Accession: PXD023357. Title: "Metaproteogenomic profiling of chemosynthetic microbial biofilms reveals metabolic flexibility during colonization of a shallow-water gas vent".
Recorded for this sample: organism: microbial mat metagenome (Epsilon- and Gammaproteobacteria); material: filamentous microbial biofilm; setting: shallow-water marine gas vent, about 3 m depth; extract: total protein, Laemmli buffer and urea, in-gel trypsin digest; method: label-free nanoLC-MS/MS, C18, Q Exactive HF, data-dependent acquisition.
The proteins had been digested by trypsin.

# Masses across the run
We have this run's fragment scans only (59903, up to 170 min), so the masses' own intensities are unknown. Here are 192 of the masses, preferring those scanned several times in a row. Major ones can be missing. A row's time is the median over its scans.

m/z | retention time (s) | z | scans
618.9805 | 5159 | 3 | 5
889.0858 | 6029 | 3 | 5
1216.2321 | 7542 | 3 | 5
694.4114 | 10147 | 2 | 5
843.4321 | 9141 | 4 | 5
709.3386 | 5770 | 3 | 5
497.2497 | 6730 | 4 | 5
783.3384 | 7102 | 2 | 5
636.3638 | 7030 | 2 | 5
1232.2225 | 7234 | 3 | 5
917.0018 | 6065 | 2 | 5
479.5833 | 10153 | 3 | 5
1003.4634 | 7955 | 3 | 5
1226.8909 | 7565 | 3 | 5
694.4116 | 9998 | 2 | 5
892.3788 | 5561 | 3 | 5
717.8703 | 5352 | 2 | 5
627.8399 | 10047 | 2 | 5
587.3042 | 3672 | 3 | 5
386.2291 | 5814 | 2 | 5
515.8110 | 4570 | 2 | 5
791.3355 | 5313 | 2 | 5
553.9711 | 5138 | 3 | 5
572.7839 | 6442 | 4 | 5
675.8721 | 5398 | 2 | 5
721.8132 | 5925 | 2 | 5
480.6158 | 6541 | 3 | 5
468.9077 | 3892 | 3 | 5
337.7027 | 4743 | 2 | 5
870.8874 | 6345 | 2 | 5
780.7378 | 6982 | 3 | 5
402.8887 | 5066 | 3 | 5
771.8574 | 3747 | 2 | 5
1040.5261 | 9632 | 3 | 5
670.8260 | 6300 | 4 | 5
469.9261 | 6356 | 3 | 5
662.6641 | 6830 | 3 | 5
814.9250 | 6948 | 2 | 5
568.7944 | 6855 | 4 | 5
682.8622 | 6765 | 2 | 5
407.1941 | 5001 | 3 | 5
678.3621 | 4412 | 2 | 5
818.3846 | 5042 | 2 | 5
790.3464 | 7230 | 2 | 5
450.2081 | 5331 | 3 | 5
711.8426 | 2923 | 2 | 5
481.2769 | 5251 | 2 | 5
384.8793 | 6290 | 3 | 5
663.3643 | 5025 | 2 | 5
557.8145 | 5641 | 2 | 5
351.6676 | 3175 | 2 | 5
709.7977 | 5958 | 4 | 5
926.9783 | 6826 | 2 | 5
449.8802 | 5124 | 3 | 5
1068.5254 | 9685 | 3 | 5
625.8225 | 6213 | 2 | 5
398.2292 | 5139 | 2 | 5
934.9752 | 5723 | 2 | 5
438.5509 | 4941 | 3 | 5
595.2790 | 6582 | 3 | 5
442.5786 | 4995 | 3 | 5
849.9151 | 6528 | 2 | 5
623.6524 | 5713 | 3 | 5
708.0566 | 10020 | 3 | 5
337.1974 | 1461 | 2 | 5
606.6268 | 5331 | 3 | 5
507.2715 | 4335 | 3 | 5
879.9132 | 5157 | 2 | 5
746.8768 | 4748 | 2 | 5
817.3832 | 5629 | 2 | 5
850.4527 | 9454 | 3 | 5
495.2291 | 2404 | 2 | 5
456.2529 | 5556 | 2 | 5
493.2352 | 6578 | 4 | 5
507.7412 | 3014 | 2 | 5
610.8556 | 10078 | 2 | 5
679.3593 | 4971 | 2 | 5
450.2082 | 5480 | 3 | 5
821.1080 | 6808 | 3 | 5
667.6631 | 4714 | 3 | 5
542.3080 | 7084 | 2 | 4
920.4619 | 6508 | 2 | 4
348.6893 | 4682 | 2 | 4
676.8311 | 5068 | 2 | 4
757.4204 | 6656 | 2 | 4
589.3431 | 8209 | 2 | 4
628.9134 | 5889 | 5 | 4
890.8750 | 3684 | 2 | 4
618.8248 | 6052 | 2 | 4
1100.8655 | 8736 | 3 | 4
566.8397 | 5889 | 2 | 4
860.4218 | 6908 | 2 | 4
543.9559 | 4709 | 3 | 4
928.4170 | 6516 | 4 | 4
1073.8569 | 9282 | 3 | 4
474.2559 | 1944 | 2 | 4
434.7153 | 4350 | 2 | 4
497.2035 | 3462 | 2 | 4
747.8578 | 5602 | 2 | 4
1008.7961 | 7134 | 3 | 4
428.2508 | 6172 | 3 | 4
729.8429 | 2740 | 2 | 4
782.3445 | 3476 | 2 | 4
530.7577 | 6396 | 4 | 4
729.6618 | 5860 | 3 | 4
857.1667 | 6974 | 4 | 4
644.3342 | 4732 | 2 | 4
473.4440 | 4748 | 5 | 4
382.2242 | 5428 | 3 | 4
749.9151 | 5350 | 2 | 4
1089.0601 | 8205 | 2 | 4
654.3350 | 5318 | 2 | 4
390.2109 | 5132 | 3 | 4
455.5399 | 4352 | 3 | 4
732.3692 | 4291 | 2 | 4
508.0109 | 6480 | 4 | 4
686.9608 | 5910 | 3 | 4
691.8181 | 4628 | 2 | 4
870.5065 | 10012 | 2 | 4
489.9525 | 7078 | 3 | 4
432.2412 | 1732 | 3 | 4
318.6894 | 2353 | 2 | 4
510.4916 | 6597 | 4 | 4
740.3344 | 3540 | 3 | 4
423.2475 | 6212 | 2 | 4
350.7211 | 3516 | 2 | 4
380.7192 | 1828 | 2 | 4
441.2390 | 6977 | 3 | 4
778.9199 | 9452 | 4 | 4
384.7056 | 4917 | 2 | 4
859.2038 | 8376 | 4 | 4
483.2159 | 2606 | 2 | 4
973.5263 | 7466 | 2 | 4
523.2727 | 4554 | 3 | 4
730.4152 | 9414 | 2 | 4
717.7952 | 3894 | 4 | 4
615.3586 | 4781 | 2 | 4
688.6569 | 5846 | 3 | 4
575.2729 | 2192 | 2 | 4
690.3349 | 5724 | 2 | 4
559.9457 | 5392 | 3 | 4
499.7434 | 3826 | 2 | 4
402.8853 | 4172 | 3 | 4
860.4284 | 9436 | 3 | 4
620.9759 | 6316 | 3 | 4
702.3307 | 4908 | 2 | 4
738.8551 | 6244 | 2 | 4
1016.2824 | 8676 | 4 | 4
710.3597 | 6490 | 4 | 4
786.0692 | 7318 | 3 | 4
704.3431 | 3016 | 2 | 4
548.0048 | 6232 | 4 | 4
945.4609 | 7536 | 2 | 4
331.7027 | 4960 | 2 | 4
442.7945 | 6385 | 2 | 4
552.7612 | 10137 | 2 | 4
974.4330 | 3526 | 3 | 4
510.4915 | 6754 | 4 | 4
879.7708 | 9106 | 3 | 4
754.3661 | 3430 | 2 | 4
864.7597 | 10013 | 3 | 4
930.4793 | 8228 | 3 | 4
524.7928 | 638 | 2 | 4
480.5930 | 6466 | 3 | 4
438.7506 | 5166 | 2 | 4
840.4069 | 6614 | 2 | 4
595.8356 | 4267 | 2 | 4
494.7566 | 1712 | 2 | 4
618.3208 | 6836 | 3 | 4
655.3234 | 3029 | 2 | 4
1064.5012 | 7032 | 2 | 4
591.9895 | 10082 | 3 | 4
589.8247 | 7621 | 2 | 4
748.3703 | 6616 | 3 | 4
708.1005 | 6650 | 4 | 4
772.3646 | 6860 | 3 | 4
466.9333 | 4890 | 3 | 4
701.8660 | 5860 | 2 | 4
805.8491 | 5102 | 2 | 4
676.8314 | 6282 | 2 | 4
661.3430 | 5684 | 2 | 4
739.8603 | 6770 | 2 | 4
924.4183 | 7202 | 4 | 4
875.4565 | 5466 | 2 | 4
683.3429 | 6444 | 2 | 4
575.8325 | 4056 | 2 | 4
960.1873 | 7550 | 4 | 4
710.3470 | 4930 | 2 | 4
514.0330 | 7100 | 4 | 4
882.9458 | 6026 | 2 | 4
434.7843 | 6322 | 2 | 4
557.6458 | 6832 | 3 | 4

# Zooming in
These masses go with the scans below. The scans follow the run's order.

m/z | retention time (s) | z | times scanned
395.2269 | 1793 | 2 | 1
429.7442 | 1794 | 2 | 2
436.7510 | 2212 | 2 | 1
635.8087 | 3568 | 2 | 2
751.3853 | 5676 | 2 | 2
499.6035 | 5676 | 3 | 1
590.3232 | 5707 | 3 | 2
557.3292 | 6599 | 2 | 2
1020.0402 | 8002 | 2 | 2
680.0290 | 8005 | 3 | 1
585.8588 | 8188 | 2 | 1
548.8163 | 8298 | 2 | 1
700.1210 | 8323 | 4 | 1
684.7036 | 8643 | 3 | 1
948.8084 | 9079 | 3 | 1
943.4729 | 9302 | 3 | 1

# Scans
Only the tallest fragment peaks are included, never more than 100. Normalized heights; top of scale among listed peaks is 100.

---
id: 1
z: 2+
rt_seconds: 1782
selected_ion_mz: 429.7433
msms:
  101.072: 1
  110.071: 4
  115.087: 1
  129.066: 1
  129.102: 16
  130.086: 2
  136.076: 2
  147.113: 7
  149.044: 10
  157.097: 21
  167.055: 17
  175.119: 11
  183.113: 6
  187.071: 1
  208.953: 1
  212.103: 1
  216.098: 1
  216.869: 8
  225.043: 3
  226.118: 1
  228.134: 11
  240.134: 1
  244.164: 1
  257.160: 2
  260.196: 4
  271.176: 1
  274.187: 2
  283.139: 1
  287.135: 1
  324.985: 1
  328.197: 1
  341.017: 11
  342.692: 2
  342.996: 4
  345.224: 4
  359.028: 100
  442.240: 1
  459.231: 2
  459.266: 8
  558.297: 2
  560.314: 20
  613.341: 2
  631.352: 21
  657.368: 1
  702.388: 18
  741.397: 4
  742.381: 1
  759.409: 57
Assignments: y_1+ (175.12), y_2+ (274.19), y_3+ (345.22), y_4+ (459.27), y_5+ (560.31), y_6+ (631.35), y_7+ (702.39), y_8+ (759.41), b_2+ (157.10), b_3+ (228.13), y_2-NH3+ (257.16), y_3-NH3+ (328.20), y_4-NH3+ (442.24), y_6-H2O+ (613.34), y_7-H2O++ (342.69), y_8-H2O+ (741.40), y_8-NH3+ (742.38), a_2+ (129.10), internal GA-CO (101.07), internal GA (129.07), internal TN (216.10), internal ATN (287.14)
Peptide: VGAATNAVR
ID confidence: very high

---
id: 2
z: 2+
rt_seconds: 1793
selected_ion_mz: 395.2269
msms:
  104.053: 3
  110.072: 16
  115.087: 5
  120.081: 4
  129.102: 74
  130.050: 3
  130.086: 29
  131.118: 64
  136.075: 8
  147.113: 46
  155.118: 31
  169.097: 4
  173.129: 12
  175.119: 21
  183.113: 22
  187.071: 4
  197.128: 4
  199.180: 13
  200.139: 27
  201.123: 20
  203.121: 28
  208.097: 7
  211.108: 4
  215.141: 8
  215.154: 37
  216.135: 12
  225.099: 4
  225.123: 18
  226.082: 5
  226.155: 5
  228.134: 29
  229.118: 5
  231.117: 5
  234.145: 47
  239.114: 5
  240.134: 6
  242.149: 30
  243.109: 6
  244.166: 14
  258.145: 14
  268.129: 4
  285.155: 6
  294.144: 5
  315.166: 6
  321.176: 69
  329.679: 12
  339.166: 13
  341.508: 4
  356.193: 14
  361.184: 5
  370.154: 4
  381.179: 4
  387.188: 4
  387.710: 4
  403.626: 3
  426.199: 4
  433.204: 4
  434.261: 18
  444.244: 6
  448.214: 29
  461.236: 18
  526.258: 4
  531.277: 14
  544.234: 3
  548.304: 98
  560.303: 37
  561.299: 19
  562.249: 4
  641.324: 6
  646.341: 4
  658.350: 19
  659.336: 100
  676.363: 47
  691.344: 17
Assignments: y_1+ (147.11), y_2+ (234.15), y_3+ (321.18), y_4+ (434.26), y_5+ (548.30), y_6+ (676.36), b_2+ (242.15), b_3+ (356.19), y_1-H2O+ (129.10), y_1-NH3+ (130.09), y_2-H2O+ (216.14), y_5-NH3+ (531.28), y_6-H2O+ (658.35), y_6-NH3+ (659.34), y_6-H2O++ (329.68), b_2-NH3+ (225.12), b_3-NH3+ (339.17), internal LS-CO (173.13), internal LS-H2O (183.11), internal NL-CO (200.14), internal LS (201.12), internal NL (228.13), internal QN (243.11), internal NLS (315.17)
Peptide: LQNLSSK
ID confidence: high

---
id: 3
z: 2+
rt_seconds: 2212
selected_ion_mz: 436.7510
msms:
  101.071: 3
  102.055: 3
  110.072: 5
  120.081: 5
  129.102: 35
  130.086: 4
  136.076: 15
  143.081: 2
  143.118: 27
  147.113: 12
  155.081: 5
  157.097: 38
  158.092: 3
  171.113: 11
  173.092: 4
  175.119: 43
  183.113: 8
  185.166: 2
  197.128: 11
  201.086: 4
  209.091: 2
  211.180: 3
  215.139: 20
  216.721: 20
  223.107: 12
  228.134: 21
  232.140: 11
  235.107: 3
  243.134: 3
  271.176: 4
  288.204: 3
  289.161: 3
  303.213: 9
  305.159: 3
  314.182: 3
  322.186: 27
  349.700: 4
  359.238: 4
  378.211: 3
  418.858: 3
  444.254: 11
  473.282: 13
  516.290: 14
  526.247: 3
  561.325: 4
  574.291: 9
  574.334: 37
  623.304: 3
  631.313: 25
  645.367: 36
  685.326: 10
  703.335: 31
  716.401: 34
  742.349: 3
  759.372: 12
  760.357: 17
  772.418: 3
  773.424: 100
Assignments: none made
Peptide: no reliable match

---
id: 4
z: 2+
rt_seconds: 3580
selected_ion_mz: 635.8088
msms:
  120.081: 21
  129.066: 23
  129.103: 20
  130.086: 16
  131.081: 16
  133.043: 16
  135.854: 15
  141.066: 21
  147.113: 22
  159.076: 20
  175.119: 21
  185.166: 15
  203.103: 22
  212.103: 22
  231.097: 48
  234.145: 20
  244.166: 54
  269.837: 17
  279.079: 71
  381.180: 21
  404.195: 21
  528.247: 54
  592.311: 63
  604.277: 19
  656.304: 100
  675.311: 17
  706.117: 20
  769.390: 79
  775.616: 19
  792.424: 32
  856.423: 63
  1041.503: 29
Assignments: y_1+ (147.11), y_2+ (234.15), y_3+ (381.18), y_4+ (528.25), y_6+ (656.30), y_7+ (769.39), y_8+ (856.42), y_10+ (1041.50), b_2+ (159.08), y_1-H2O+ (129.10), y_1-NH3+ (130.09), y_6-CH4SO+ (592.31), y_8-CH4SO+ (792.42), b_2-H2O+ (141.07), b_3-H2O+ (212.10), a_2+ (131.08), internal AG (129.07), Imm-F (120.08)
Peptide: GTAGQSLGAFM[Oxidation]SK
ID confidence: very high

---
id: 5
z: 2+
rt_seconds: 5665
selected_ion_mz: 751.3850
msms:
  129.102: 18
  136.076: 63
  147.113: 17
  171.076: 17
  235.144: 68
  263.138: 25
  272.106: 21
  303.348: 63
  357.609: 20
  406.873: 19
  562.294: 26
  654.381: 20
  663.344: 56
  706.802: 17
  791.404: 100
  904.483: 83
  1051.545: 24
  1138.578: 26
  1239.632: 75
Assignments: y_6+ (562.29), y_7+ (663.34), y_8+ (791.40), y_9+ (904.48), y_10+ (1051.55), y_11+ (1138.58), y_12+ (1239.63), b_2+ (263.14), a_2+ (235.14), Imm-Y (136.08)
Peptide: VYTSFLQTGTATGR
ID confidence: very high

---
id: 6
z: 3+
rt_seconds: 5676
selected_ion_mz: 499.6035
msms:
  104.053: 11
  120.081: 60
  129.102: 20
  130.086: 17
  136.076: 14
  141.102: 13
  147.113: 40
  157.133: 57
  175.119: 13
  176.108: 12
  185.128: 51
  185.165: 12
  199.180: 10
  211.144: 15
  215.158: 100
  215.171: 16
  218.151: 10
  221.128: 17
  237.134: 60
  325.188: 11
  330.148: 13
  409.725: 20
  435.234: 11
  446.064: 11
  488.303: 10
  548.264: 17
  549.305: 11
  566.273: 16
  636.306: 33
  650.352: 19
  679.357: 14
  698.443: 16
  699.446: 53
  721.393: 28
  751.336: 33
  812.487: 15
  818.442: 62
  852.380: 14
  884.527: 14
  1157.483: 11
Assignments: y_1+ (147.11), y_2+ (218.15), y_5+ (549.31), y_6+ (650.35), y_7+ (721.39), y_8+ (818.44), y_8++ (409.73), b_2+ (237.13), b_4+ (435.23), b_5+ (566.27), b_6+ (679.36), y_1-H2O+ (129.10), y_1-NH3+ (130.09), b_5-H2O+ (548.26), internal PTM (330.15), Imm-M (104.05)
Peptide: VHPTMIPATSMIAK
ID confidence: very high

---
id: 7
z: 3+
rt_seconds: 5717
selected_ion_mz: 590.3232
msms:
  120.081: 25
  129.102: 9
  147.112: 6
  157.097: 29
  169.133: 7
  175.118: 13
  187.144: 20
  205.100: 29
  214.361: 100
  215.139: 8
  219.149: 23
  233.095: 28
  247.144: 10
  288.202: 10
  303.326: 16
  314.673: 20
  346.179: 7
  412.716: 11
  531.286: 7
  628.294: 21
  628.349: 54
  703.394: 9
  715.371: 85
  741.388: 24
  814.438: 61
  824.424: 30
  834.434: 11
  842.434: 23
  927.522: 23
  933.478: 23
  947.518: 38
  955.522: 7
Assignments: y_1+ (175.12), y_2+ (288.20), y_4+ (531.29), y_5++ (314.67), y_6+ (715.37), y_7+ (814.44), y_8+ (927.52), b_8+ (741.39), b_9+ (842.43), b_10+ (955.52), b_9-H2O+ (824.42), b_9-H2O++ (412.72), internal IT-CO (187.14), internal IT (215.14)
Peptide: AGNKGEAITLVSPNELR
ID confidence: very high

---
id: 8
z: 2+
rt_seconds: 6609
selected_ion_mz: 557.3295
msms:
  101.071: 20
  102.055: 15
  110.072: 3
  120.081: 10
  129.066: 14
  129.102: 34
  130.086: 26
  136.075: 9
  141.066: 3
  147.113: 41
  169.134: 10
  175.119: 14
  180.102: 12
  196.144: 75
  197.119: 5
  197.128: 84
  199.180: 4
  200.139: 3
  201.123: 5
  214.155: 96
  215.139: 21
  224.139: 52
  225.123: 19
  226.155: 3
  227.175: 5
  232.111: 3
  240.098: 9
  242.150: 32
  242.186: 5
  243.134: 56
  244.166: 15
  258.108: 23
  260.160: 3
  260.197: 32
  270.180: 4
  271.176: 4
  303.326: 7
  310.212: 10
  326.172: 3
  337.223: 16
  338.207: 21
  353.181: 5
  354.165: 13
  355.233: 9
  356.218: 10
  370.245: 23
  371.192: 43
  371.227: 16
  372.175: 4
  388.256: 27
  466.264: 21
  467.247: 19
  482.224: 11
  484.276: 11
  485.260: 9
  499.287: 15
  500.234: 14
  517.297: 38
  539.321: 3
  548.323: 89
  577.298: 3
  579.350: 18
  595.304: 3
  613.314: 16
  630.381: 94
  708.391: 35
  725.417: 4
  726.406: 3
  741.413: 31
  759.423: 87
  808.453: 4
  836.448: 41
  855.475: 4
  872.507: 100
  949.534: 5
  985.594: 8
Assignments: y_1+ (147.11), y_2+ (260.20), y_3+ (388.26), y_4+ (517.30), y_5+ (630.38), y_6+ (759.42), y_7+ (872.51), y_8+ (985.59), b_2+ (242.15), b_3+ (355.23), b_4+ (484.28), b_6+ (726.41), y_1-H2O+ (129.10), y_1-NH3+ (130.09), y_2-H2O+ (242.19), y_3-H2O+ (370.25), y_3-NH3+ (371.23), y_4-H2O+ (499.29), y_6-H2O+ (741.41), y_7-NH3+ (855.48), b_2-H2O+ (224.14), b_2-NH3+ (225.12), b_3-H2O+ (337.22), b_3-NH3+ (338.21), b_4-H2O+ (466.26), b_4-NH3+ (467.25), b_5-H2O+ (579.35), b_6-H2O+ (708.39), b_7-H2O+ (836.45), b_8-H2O+ (949.53), a_1+ (101.07), a_2+ (214.16), parent-H2O++ (548.32), internal LL-CO (199.18), internal LE-CO (215.14), internal LL (227.18), internal EQ-H2O (240.10), internal LE (243.13), internal EQ (258.11), internal LEQ-H2O (353.18), internal ELE-H2O (354.17), internal LLE (356.22), internal LEQ (371.19), internal ELE (372.18), internal LELE (485.26), internal ELEQ (500.23), Imm-E (102.06)
Peptide: QLLELEQIK
ID confidence: very high

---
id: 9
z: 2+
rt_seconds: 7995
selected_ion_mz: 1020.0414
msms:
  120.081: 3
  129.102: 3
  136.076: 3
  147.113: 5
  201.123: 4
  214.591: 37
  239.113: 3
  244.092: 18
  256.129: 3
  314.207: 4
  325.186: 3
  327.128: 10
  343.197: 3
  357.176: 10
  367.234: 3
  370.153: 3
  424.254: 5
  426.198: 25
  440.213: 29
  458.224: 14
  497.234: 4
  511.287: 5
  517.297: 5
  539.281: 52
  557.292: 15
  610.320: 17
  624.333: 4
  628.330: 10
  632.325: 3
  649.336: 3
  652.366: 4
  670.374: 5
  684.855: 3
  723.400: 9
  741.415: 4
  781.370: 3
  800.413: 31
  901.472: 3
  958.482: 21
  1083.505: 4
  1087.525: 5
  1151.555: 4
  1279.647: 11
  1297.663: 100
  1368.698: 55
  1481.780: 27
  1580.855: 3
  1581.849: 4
Assignments: y_1+ (147.11), y_5+ (517.30), y_6+ (632.33), y_8+ (800.41), y_10+ (958.48), y_11+ (1087.53), y_13+ (1297.66), y_13++ (649.34), y_14+ (1368.70), y_14++ (684.86), y_15+ (1481.78), y_16+ (1580.86), b_3+ (244.09), b_4+ (357.18), b_5+ (458.22), b_6+ (557.29), b_7+ (670.37), b_8+ (741.42), y_1-H2O+ (129.10), y_13-H2O+ (1279.65), b_5-H2O+ (440.21), b_6-H2O+ (539.28), b_7-H2O+ (652.37), b_8-H2O+ (723.40), internal TV (201.12), internal GTP (256.13), internal LTV (314.21), internal GALT (343.20), y_16+ 13C (1581.85)
Peptide: DGALTVIAPLEGTPADEAGIK selected as M+1
ID confidence: very high

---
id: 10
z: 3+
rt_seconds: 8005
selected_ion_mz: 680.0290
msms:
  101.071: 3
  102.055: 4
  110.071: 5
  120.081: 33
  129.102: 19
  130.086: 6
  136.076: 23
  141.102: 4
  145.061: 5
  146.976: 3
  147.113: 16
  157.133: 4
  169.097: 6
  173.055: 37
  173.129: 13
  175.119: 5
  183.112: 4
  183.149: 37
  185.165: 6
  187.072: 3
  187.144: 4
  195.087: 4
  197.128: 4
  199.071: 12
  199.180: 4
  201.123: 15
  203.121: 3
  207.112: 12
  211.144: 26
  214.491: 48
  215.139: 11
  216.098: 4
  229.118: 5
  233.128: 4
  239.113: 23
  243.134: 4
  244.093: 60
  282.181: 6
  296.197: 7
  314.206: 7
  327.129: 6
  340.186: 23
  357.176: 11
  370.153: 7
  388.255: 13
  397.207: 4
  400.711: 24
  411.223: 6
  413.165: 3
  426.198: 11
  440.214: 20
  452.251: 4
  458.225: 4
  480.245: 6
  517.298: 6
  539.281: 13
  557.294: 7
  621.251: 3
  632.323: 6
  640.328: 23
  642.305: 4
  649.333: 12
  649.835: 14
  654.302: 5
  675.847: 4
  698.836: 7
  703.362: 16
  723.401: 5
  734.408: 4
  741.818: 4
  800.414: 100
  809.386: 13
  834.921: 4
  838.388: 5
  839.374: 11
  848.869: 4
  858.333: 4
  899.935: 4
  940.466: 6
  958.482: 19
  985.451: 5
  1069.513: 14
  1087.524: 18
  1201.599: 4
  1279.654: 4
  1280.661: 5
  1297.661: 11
Assignments: y_1+ (147.11), y_4+ (388.26), y_5+ (517.30), y_6+ (632.32), y_7+ (703.36), y_8+ (800.41), y_8++ (400.71), y_10+ (958.48), y_11+ (1087.52), y_13+ (1297.66), y_13++ (649.33), b_2+ (173.06), b_3+ (244.09), b_4+ (357.18), b_5+ (458.23), b_6+ (557.29), y_1-H2O+ (129.10), y_1-NH3+ (130.09), y_10-H2O+ (940.47), y_11-H2O+ (1069.51), y_13-H2O+ (1279.65), y_13-H2O++ (640.33), y_14-H2O++ (675.85), b_5-H2O+ (440.21), b_6-H2O+ (539.28), b_8-H2O+ (723.40), a_2+ (145.06), a_3+ (216.10), internal AP-CO (141.10), internal AP (169.10), internal TV-CO (173.13), internal TV-H2O (183.11), internal PL-CO (183.15), internal EG (187.07), internal LT-CO (187.14), internal LT-H2O (197.13), internal TV (201.12), internal PL (211.14), internal LT (215.14), internal LE (243.13), internal IAP (282.18), internal LTV-H2O (296.20), internal LTV (314.21), internal PLE (340.19), internal PLEG (397.21), internal APLE (411.22), internal PADE (413.17), Imm-E (102.06), y_13++ 13C (649.84), y_13-H2O+ 13C (1280.66)
Peptide: DGALTVIAPLEGTPADEAGIK
ID confidence: very high

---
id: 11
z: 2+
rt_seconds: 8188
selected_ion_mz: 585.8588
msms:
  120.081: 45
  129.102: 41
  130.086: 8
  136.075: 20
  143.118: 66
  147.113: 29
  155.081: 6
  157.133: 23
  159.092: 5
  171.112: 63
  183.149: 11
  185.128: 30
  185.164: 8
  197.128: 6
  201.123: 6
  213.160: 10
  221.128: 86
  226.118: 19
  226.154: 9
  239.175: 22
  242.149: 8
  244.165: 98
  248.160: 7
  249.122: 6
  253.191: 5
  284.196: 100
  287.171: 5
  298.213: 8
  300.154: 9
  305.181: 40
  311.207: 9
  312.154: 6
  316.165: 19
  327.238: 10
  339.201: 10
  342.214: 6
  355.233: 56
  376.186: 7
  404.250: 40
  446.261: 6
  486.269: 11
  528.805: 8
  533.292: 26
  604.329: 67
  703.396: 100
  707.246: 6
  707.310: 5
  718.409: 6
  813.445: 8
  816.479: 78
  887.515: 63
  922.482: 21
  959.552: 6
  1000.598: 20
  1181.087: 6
Assignments: y_1+ (147.11), y_2+ (248.16), y_3+ (305.18), y_4+ (404.25), y_5+ (533.29), y_6+ (604.33), y_7+ (703.40), y_8+ (816.48), y_9+ (887.52), y_10+ (1000.60), b_2+ (171.11), b_3+ (284.20), b_4+ (355.23), y_1-H2O+ (129.10), y_1-NH3+ (130.09), y_3-H2O+ (287.17), a_2+ (143.12), a_4+ (327.24), internal LA-CO (157.13), internal LA (185.13), internal IV-CO (185.16), internal IV (213.16), internal ILA (298.21), internal VAE (300.15)
Peptide: GILAIVAEVGTK
ID confidence: very high

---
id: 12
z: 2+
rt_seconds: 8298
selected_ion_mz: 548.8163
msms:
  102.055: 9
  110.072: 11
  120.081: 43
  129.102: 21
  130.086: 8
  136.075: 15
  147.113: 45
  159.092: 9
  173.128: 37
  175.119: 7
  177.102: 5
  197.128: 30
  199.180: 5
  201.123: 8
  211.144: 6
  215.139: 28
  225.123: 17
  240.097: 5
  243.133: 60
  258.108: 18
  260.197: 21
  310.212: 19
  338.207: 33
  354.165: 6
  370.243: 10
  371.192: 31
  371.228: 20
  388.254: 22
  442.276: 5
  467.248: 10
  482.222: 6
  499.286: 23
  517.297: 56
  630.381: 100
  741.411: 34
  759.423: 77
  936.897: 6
Relative to scan 8, this peptide measures about 17.03 Da lighter. Shared peaks include scan 8's y_1+, y_2+, y_3+, y_4+, y_5+ and y_6+. Shifted by that mass: scan 8's b_2+ to 225.12, b_3+ to 338.21, b_4+ to 467.25.
Assignments: y_1+ (147.11), y_2+ (260.20), y_3+ (388.25), y_4+ (517.30), y_5+ (630.38), y_6+ (759.42), b_2+ (225.12), b_3+ (338.21), b_4+ (467.25), y_1-H2O+ (129.10), y_1-NH3+ (130.09), y_3-H2O+ (370.24), y_3-NH3+ (371.23), y_4-H2O+ (499.29), y_6-H2O+ (741.41), a_2+ (197.13), a_3+ (310.21), internal LE-CO (215.14), internal EQ-H2O (240.10), internal LE (243.13), internal EQ (258.11), internal LEQ (371.19), Imm-E (102.06)
Peptide: [Gln->pyro-Glu]-QLLELEQIK
ID confidence: very high

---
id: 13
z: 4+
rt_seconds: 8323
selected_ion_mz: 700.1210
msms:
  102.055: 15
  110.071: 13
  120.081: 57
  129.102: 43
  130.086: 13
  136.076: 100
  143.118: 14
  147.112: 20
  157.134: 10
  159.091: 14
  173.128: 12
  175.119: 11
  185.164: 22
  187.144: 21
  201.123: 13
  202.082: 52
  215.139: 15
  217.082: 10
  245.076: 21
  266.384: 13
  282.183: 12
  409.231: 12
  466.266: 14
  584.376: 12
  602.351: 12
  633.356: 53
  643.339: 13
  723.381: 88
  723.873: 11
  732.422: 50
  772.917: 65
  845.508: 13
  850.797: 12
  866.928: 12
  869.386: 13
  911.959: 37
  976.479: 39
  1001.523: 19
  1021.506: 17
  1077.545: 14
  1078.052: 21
Assignments: y_1+ (147.11), y_6+ (633.36), y_7+ (732.42), y_8+ (845.51), b_13++ (723.38), b_14++ (772.92), b_16++ (911.96), b_17++ (976.48), y_1-H2O+ (129.10), y_1-NH3+ (130.09), internal TL-CO (187.14), internal TL (215.14), internal DE-CO (217.08), internal DE (245.08), internal PAI (282.18), Imm-E (102.06), Imm-F (120.08), Imm-Y (136.08)
Peptide: KEM[Oxidation]GTFANLRPAIVYDELVNASTLK selected as M+1
ID confidence: high
Close rivals: KEMGTFANLRP[Oxidation]AIVYDELVNASTLK selected as M+1 [very low]
Localization is not certain.

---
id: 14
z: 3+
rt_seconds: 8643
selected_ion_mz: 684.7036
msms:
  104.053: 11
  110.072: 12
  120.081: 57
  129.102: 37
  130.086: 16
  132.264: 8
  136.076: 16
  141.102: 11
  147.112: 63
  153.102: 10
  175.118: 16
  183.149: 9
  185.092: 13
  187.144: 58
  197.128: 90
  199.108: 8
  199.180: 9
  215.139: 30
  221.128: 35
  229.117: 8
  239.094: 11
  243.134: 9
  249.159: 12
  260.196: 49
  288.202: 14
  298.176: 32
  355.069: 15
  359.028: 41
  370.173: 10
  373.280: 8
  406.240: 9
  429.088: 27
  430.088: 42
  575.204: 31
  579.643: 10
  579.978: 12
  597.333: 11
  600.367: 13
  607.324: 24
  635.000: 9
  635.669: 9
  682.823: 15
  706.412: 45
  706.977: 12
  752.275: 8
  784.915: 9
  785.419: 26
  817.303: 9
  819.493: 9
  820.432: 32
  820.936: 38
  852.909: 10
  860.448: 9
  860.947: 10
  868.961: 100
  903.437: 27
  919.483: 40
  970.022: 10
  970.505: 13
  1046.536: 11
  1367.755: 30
Assignments: none made
Peptide: no reliable match

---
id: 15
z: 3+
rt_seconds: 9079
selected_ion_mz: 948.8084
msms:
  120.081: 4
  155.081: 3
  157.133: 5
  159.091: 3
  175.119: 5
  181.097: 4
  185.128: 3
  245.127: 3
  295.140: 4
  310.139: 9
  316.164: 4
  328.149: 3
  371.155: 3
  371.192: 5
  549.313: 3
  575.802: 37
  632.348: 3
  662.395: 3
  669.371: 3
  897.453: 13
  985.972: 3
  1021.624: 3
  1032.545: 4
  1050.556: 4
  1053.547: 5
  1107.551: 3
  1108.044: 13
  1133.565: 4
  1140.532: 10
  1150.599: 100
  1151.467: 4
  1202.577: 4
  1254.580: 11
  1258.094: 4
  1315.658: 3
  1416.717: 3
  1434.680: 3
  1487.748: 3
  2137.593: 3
Assignments: y_1+ (175.12), y_5+ (669.37), y_7+ (897.45), y_9+ (1053.55), y_10+ (1150.60), y_10++ (575.80), y_11++ (632.35), b_2+ (185.13), b_4+ (371.19), b_10+ (1140.53), b_11+ (1254.58), y_10-NH3+ (1133.57), b_13-H2O+ (1434.68), a_2+ (157.13), internal PG (155.08), internal PTE-H2O (310.14), internal PTE (328.15), Imm-F (120.08)
Peptide: ALEGIFM[Oxidation]SFQNPTEIPGVNNAYFLR
ID confidence: high

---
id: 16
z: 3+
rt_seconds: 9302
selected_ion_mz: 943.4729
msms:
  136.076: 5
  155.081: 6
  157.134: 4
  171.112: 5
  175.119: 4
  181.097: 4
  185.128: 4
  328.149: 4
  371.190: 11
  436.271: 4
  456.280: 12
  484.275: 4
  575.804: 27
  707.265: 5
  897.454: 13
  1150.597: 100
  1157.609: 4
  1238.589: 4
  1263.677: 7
Relative to scan 15, this peptide measures about 16.01 Da lighter. The peaks in common include scan 15's b_2+, b_4+, y_1+, y_7+, y_10+ and y_10++. Moved by the same mass: that scan's b_11+ to 1238.59.
Assignments: y_1+ (175.12), y_7+ (897.45), y_10+ (1150.60), y_10++ (575.80), y_11+ (1263.68), b_2+ (185.13), b_4+ (371.19), b_5+ (484.28), b_11+ (1238.59), a_2+ (157.13), a_5+ (456.28), internal PG (155.08), internal GI (171.11), internal PTE (328.15), Imm-Y (136.08)
Peptide: ALEGIFMSFQNPTEIPGVNNAYFLR
ID confidence: high

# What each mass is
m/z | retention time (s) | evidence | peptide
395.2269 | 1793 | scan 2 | LQNLSSK
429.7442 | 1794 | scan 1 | VGAATNAVR
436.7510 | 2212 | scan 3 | unknown
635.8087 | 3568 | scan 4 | GTAGQSLGAFM[Oxidation]SK
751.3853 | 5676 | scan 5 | VYTSFLQTGTATGR
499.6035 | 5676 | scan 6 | VHPTMIPATSMIAK
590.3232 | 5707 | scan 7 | AGNKGEAITLVSPNELR
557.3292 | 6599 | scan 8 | QLLELEQIK
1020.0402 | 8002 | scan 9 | DGALTVIAPLEGTPADEAGIK selected as M+1
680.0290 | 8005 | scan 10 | DGALTVIAPLEGTPADEAGIK
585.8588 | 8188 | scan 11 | GILAIVAEVGTK
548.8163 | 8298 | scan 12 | [Gln->pyro-Glu]-QLLELEQIK
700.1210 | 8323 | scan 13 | KEM[Oxidation]GTFANLRPAIVYDELVNASTLK selected as M+1 (site uncertain)
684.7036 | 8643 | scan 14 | unknown
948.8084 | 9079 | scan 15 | ALEGIFM[Oxidation]SFQNPTEIPGVNNAYFLR
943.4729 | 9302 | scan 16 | ALEGIFMSFQNPTEIPGVNNAYFLR